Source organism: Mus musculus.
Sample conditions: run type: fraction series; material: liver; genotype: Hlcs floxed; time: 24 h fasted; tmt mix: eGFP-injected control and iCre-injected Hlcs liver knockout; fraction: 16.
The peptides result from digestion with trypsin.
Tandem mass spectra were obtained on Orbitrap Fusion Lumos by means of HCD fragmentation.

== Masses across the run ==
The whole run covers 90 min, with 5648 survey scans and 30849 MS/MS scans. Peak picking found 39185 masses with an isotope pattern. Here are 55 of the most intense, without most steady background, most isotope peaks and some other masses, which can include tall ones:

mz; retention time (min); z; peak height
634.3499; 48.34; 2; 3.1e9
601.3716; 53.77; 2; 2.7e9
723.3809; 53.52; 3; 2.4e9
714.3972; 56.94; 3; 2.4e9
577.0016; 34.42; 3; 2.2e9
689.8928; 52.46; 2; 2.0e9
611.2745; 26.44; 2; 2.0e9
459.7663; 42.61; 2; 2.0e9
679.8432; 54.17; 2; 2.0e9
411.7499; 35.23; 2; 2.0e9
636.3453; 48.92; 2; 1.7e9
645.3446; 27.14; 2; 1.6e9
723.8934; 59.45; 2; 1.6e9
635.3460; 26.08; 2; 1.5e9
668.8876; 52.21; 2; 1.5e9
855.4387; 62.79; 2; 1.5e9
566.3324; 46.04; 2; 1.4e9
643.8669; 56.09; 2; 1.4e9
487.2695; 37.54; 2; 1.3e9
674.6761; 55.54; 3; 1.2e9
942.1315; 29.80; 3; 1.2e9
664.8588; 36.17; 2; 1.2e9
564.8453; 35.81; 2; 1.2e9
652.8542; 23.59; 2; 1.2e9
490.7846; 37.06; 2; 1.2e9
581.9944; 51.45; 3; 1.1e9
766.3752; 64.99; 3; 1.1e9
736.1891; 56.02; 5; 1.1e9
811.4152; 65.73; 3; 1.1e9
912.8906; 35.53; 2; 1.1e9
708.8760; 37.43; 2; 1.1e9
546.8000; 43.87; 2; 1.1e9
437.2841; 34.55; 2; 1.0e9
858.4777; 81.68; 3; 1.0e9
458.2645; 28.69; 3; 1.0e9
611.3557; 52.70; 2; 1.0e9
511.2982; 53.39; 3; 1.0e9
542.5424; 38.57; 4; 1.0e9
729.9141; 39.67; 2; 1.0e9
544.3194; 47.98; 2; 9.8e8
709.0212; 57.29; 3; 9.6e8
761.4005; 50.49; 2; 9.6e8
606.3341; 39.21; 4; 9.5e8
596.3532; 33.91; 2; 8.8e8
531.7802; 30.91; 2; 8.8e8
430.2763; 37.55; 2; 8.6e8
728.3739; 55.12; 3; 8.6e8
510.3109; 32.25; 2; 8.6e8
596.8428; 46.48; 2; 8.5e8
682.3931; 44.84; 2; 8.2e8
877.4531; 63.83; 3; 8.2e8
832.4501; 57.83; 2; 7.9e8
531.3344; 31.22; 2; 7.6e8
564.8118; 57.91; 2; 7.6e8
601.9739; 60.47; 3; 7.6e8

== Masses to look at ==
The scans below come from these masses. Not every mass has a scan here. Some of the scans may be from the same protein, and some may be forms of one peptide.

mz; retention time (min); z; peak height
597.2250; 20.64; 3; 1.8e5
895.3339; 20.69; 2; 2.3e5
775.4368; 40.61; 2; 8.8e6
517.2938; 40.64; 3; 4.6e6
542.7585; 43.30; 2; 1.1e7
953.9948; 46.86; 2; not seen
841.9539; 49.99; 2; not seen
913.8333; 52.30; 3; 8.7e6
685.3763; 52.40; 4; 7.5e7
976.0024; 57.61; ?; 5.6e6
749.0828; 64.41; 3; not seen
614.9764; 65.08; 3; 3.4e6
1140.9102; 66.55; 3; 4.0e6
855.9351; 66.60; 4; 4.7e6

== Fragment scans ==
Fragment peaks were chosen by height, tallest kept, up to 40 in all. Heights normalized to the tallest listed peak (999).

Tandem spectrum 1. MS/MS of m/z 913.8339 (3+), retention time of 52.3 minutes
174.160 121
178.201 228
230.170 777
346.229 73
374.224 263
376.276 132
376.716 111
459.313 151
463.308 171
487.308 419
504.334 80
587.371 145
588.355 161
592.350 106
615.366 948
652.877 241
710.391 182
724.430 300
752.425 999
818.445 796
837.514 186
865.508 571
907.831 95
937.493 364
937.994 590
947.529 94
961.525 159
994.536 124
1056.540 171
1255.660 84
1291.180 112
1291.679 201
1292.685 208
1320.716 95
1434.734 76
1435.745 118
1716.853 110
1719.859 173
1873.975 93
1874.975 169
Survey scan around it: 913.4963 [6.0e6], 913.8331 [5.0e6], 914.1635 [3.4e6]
Peptide matches:
  (+229.16)-GSIQHLPELDDEK(+229.16)PEESK(+229.16) via the M+1 peak	very high
Protein: Fetuin-B (Fetub, Q9QXC1)
Peak assignments:
* 230.170 = intact tag
* 346.229 = a(2)+
* 374.224 = b(2)+
* 376.276 = y(1)+
* 376.716 = b(5)++
* 459.313 = a(3)+
* 463.308 = y(2)+
* 487.308 = b(3)+
* 587.371 = a(4)+
* 588.355 = y(6)++
* 592.350 = y(3)+
* 615.366 = b(4)+
* 652.877 = y(7)++
* 710.391 = y(8)++
* 724.430 = a(5)+
* 752.425 = b(5)+
* 818.445 = y(5)+
* 837.514 = a(6)+
* 865.508 = b(6)+
* 907.831 = parent-NH3+++
* 937.493 = y(12)++
* 937.994 = y(12)++ M+1
* 1434.734 = b(11)+
* 1435.745 = b(11)+ M+1
* 1873.975 = y(12)+
* 1874.975 = y(12)+ M+1

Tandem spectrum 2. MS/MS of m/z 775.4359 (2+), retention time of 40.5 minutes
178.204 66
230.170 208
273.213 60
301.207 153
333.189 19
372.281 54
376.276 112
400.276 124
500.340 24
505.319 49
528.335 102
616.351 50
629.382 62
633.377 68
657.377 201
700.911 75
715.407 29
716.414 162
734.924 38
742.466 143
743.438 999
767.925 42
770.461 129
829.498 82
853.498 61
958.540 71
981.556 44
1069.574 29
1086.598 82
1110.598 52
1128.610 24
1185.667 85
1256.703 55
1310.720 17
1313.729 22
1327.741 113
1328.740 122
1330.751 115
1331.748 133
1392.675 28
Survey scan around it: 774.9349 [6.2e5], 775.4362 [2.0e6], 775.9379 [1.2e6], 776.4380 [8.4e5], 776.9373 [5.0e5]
Peptide matches:
  (+229.16)-AVQEIM(+15.99)QEK(+229.16)	very high
Protein: Trifunctional purine biosynthetic protein adenosine-3 (Gart, Q64737)
Peak assignments:
* 230.170 = intact tag
* 273.213 = a(1)+
* 301.207 = b(1)+
* 372.281 = a(2)+
* 376.276 = y(1)+
* 400.276 = b(2)+
* 500.340 = a(3)+
* 505.319 = y(2)+
* 528.335 = b(3)+
* 616.351 = y(3)-NH3+
* 629.382 = a(4)+
* 633.377 = y(3)+
* 657.377 = b(4)+
* 716.414 = y(4)-CH4SO+
* 742.466 = a(5)+
* 743.438 = parent-CH4SO++
* 770.461 = b(5)+
* 829.498 = y(5)-CH4SO+
* 853.498 = b(6)-CH4SO+
* 958.540 = y(6)-CH4SO+
* 981.556 = b(7)-CH4SO+
* 1086.598 = y(7)-CH4SO+
* 1110.598 = b(8)-CH4SO+
* 1185.667 = y(8)-CH4SO+

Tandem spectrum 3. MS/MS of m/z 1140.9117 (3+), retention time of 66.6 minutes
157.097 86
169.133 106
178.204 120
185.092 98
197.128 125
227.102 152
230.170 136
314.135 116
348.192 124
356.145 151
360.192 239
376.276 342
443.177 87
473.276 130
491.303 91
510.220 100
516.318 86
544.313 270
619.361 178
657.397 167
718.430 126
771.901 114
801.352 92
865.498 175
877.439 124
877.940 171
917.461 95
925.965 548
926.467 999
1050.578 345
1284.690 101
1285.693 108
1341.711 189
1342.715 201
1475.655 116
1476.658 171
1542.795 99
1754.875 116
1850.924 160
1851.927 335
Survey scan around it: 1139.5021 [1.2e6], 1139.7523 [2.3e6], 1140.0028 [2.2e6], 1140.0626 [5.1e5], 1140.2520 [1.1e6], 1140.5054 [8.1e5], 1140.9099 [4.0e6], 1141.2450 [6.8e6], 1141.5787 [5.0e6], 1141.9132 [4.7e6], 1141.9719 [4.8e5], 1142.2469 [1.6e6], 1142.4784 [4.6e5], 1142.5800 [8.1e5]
Peptide matches:
  SPEEGAETPVYLALLPPDAEGPHGQFVQDK(+229.16)	high
Protein: Carbonyl reductase [NADPH] 1 (Cbr1, P48758)
Peak assignments:
* 157.097 = a(2)+
* 185.092 = b(2)+
* 230.170 = intact tag
* 314.135 = b(3)+
* 348.192 = int YLA
* 356.145 = int PEE
* 360.192 = int PVY
* 376.276 = y(1)+
* 443.177 = b(4)+
* 473.276 = int PVYL
* 491.303 = y(2)+
* 510.220 = int PPDAE
* 544.313 = int PVYLA
* 619.361 = y(3)+
* 657.397 = int PVYLAL
* 718.430 = y(4)+
* 865.498 = y(5)+
* 877.439 = y(14)++
* 877.940 = y(14)++ M+1
* 917.461 = y(15)-NH3++
* 925.965 = y(15)++
* 926.467 = y(15)++ M+1
* 1050.578 = y(7)+
* 1284.690 = y(9)+
* 1285.693 = y(9)+ M+1
* 1341.711 = y(10)+
* 1342.715 = y(10)+ M+1
* 1850.924 = y(15)+
* 1851.927 = y(15)+ M+1

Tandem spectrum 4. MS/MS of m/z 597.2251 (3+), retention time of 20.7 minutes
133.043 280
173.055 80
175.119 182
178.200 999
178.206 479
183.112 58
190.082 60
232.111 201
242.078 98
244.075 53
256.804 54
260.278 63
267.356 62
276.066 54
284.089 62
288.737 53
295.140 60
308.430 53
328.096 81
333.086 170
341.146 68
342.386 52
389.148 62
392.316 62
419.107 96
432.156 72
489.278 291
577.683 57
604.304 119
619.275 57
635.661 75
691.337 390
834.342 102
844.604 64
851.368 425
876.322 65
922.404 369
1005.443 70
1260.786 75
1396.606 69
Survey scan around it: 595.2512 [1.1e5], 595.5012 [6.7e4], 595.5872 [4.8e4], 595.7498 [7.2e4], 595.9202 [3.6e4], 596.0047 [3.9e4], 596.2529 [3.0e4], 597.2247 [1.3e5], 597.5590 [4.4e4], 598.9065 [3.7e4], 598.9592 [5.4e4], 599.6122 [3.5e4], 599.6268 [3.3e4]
Peptide matches:
  GDC(+57.02)VEC(+57.02)M(+15.99)AC(+57.02)SDNTVR	very high
Protein: Mannose-6-phosphate isomerase (Mpi, Q924M7)
Peak assignments:
* 133.043 = imm C(cam)
* 173.055 = b(2)+
* 175.119 = y(1)+
* 333.086 = b(3)+
* 389.148 = int C(+57.02)VE
* 432.156 = b(4)+
* 489.278 = y(4)+
* 604.304 = y(5)+
* 691.337 = y(6)+
* 834.342 = y(7)-NH3+
* 851.368 = y(7)+
* 922.404 = y(8)+
* 1005.443 = y(9)-CH4SO+

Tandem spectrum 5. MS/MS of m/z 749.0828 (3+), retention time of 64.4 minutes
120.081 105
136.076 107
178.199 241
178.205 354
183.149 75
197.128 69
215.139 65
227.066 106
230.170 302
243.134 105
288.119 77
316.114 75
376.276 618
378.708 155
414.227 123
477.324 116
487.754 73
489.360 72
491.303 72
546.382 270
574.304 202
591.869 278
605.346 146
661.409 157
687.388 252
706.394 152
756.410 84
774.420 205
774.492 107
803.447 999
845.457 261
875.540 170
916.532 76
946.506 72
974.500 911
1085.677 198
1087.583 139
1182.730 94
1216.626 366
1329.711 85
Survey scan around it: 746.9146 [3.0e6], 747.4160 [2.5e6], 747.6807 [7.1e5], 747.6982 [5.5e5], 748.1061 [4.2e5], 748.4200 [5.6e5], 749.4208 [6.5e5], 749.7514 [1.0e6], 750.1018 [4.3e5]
Peptide matches:
  (+229.16)-ESQISAEIELLPTNDK(+229.16)	very high
Protein: AP-2 complex subunit mu (Ap2m1, P84091)
Peak assignments:
* 215.139 = int EI-CO
* 230.170 = intact tag
* 243.134 = int EI
* 288.119 = int SAE
* 376.276 = y(1)+
* 491.303 = y(2)+
* 574.304 = b(3)+
* 605.346 = y(3)+
* 687.388 = b(4)+
* 706.394 = y(4)+
* 756.410 = b(5)-H2O+
* 774.420 = b(5)+
* 803.447 = y(5)+
* 845.457 = b(6)+
* 916.532 = y(6)+
* 946.506 = a(7)+
* 974.500 = b(7)+
* 1087.583 = b(8)+
* 1216.626 = b(9)+
* 1329.711 = b(10)+

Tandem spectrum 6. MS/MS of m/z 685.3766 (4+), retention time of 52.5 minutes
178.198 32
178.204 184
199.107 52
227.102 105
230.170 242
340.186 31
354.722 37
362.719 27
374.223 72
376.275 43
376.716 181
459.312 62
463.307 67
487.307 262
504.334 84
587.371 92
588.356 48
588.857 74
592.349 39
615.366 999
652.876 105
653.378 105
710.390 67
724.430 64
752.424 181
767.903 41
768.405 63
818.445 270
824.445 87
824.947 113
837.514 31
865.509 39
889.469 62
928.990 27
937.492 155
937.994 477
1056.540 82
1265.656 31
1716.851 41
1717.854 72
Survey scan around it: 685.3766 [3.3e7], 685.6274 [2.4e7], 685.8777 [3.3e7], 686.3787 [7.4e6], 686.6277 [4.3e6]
Peptide matches:
  (+229.16)-GSIQHLPELDDEK(+229.16)PEESK(+229.16)	very high
Protein: Fetuin-B (Fetub, Q9QXC1)
Peak assignments:
* 199.107 = int PE-CO
* 227.102 = int PE
* 230.170 = intact tag
* 340.186 = int LPE
* 374.223 = b(2)+
* 376.275 = y(1)+
* 376.716 = b(5)++
* 459.312 = a(3)+
* 463.307 = y(2)+
* 487.307 = b(3)+
* 587.371 = a(4)+
* 588.356 = y(6)++
* 592.349 = y(3)+
* 615.366 = b(4)+
* 652.876 = y(7)++
* 653.378 = y(7)++ M+1
* 710.390 = y(8)++
* 724.430 = a(5)+
* 752.424 = b(5)+
* 767.903 = y(9)++
* 768.405 = y(9)++ M+1
* 818.445 = y(5)+
* 824.445 = y(10)++
* 824.947 = y(10)++ M+1
* 837.514 = a(6)+
* 865.509 = b(6)+
* 937.492 = y(12)++

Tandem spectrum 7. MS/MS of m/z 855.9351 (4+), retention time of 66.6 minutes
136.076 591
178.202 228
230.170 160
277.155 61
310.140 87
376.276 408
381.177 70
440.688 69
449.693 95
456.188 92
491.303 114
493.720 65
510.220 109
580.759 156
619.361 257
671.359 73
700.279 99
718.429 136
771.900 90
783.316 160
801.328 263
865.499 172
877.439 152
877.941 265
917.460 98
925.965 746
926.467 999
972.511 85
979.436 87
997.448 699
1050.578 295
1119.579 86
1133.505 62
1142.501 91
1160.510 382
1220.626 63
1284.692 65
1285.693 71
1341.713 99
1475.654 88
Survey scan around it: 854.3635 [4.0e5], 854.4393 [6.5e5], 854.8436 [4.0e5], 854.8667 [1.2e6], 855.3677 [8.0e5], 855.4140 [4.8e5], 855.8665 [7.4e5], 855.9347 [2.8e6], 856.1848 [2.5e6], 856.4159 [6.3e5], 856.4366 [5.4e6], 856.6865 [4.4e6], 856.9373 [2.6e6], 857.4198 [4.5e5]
The same neutral mass as scan 3, at another charge and at about the same time. The peaks in common include scan 3's y(3)+, y(4)+, y(5)+, y(7)+, y(9)+, y(10)+, y(14)++ and y(15)++.
Peptide matches:
  SPEEGAETPVYLALLPPDAEGPHGQFVQDK(+229.16)	high
Protein: Carbonyl reductase [NADPH] 1 (Cbr1, P48758)
Peak assignments:
* 136.076 = imm Y
* 230.170 = intact tag
* 277.155 = int YL
* 310.140 = int PPD
* 376.276 = y(1)+
* 381.177 = int PPDA
* 491.303 = y(2)+
* 510.220 = int PPDAE
* 619.361 = y(3)+
* 671.359 = y(10)++
* 700.279 = b(7)+
* 718.429 = y(4)+
* 783.316 = b(8)-H2O+
* 801.328 = b(8)+
* 865.499 = y(5)+
* 877.439 = y(14)++
* 877.941 = y(14)++ M+1
* 917.460 = y(15)-NH3++
* 925.965 = y(15)++
* 926.467 = y(15)++ M+1
* 979.436 = b(10)-H2O+
* 997.448 = b(10)+
* 1050.578 = y(7)+
* 1142.501 = b(11)-H2O+
* 1160.510 = b(11)+
* 1284.692 = y(9)+
* 1285.693 = y(9)+ M+1
* 1341.713 = y(10)+

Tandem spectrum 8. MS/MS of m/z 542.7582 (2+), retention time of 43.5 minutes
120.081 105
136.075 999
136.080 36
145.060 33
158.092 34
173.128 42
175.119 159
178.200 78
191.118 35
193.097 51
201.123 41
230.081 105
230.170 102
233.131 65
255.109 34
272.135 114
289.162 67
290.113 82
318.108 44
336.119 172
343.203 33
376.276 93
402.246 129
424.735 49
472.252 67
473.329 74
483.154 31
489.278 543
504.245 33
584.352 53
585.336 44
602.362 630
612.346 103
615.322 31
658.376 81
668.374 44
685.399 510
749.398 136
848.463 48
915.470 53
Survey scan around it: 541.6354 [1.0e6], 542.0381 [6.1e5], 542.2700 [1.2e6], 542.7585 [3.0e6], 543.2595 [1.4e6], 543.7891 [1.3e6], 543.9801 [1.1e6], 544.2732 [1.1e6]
Peptide matches:
  DGYM(+15.99)LSLNR	very high
Protein: Fetuin-B (Fetub, Q9QXC1)
Peak assignments:
* 136.075 = imm Y
* 145.060 = a(2)+
* 158.092 = y(1)-NH3+
* 173.128 = int LS-CO
* 175.119 = y(1)+
* 201.123 = int LS
* 272.135 = y(2)-NH3+
* 289.162 = y(2)+
* 318.108 = b(3)-H2O+
* 336.119 = b(3)+
* 402.246 = y(3)+
* 472.252 = y(4)-NH3+
* 483.154 = b(4)+
* 489.278 = y(4)+
* 584.352 = y(5)-H2O+
* 585.336 = y(5)-NH3+
* 602.362 = y(5)+
* 685.399 = y(6)-CH4SO+
* 749.398 = y(6)+
* 848.463 = y(7)-CH4SO+

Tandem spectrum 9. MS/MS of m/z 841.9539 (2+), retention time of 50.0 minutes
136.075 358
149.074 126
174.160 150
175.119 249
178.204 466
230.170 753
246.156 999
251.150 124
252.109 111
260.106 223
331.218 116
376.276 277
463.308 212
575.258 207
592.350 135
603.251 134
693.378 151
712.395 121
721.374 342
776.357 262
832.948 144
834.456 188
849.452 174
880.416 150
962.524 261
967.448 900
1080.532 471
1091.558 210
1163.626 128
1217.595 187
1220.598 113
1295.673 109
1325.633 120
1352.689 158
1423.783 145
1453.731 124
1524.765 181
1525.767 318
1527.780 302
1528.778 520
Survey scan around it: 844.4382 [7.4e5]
Peptide matches:
  (+229.16)-TGGFEIQEESK(+229.16)	very high
Protein: Protein mono-ADP-ribosyltransferase PARP9 (Parp9, Q8CAS9)
Peak assignments:
* 230.170 = intact tag
* 331.218 = b(1)+
* 376.276 = y(1)+
* 463.308 = y(2)+
* 592.350 = y(3)+
* 693.378 = a(5)+
* 721.374 = b(5)+
* 832.948 = parent-H2O++
* 834.456 = b(6)+
* 849.452 = y(5)+
* 1091.558 = b(8)+
* 1220.598 = b(9)+
* 1295.673 = y(9)+
* 1352.689 = y(10)+

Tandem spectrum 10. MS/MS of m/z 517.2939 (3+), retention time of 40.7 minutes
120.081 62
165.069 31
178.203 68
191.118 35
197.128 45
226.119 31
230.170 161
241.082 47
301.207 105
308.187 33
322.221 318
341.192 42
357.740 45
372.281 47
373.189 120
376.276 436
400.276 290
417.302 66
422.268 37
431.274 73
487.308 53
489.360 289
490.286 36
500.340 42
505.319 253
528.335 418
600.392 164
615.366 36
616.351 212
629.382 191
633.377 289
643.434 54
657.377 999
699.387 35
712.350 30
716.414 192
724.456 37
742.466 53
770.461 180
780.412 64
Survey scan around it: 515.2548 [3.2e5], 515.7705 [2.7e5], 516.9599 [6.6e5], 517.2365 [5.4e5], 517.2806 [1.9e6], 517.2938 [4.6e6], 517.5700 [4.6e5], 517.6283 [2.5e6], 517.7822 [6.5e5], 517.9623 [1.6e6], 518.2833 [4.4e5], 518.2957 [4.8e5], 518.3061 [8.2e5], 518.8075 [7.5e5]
The same neutral mass as scan 2, at another charge and at about the same time. Shared peaks include scan 2's b(1)+, b(2)+, b(3)+, b(4)+, b(5)+, y(1)+, y(2)+ and y(3)+.
Peptide matches:
  (+229.16)-AVQEIM(+15.99)QEK(+229.16)	very high
Protein: Trifunctional purine biosynthetic protein adenosine-3 (Gart, Q64737)
Peak assignments:
* 230.170 = intact tag
* 301.207 = b(1)+
* 308.187 = y(3)-H2O++
* 372.281 = a(2)+
* 376.276 = y(1)+
* 400.276 = b(2)+
* 487.308 = y(2)-H2O+
* 500.340 = a(3)+
* 505.319 = y(2)+
* 528.335 = b(3)+
* 615.366 = y(3)-H2O+
* 616.351 = y(3)-NH3+
* 629.382 = a(4)+
* 633.377 = y(3)+
* 657.377 = b(4)+
* 716.414 = y(4)-CH4SO+
* 742.466 = a(5)+
* 770.461 = b(5)+
* 780.412 = y(4)+

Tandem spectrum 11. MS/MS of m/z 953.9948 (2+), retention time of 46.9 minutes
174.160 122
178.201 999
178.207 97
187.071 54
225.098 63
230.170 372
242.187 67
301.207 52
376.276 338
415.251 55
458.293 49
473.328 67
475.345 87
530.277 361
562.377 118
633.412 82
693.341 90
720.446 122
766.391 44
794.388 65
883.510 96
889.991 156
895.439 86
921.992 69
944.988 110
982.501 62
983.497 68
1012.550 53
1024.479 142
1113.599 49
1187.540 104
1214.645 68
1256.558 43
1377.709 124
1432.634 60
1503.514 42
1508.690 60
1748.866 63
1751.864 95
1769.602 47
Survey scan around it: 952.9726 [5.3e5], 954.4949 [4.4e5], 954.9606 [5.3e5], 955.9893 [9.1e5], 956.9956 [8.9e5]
Peptide matches:
  (+229.16)-ANDYTTEYSASVK(+229.16)	very high
Protein: Ig heavy chain V regions TEPC 15/S107/HPCM1/HPCM2/HPCM3 (P01787)
Peak assignments:
* 230.170 = intact tag
* 301.207 = b(1)+
* 376.276 = y(1)+
* 415.251 = b(2)+
* 475.345 = y(2)+
* 530.277 = b(3)+
* 562.377 = y(3)+
* 633.412 = y(4)+
* 693.341 = b(4)+
* 720.446 = y(5)+
* 766.391 = a(5)+
* 794.388 = b(5)+
* 883.510 = y(6)+
* 895.439 = b(6)+
* 944.988 = parent-H2O++
* 1012.550 = y(7)+
* 1024.479 = b(7)+
* 1113.599 = y(8)+
* 1187.540 = b(8)+
* 1214.645 = y(9)+
* 1256.558 = b(9)-H2O+
* 1377.709 = y(10)+
* 1432.634 = b(11)+

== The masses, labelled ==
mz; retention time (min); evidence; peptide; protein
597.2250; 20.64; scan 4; GDC(+57.02)VEC(+57.02)M(+15.99)AC(+57.02)SDNTVR; Mpi
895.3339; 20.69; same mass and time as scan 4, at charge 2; GDC(+57.02)VEC(+57.02)M(+15.99)AC(+57.02)SDNTVR; Mpi
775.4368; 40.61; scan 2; (+229.16)-AVQEIM(+15.99)QEK(+229.16); Gart
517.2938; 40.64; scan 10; (+229.16)-AVQEIM(+15.99)QEK(+229.16); Gart
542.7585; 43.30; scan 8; DGYM(+15.99)LSLNR; Fetub
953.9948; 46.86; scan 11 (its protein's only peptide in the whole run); (+229.16)-ANDYTTEYSASVK(+229.16); Ig heavy chain V regions TEPC 15/S107/HPCM1/HPCM2/HPCM3 (P01787) (rests on one peptide)
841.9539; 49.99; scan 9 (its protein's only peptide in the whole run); (+229.16)-TGGFEIQEESK(+229.16); Parp9 (rests on one peptide)
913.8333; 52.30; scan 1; (+229.16)-GSIQHLPELDDEK(+229.16)PEESK(+229.16) via the M+1 peak; Fetub
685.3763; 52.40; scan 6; (+229.16)-GSIQHLPELDDEK(+229.16)PEESK(+229.16); Fetub
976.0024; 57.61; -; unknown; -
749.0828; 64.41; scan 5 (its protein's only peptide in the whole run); (+229.16)-ESQISAEIELLPTNDK(+229.16); Ap2m1 (rests on one peptide)
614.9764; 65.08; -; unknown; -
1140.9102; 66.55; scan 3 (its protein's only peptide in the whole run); SPEEGAETPVYLALLPPDAEGPHGQFVQDK(+229.16); Cbr1 (rests on one peptide)
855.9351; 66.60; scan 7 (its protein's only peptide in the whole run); SPEEGAETPVYLALLPPDAEGPHGQFVQDK(+229.16); Cbr1 (rests on one peptide)

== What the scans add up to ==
- Scans 1, 6 and 8: 2 peptides of Fetuin-B (Fetub, Q9QXC1). These scans cover residues 61-69 and 305-322 of its 388 residues.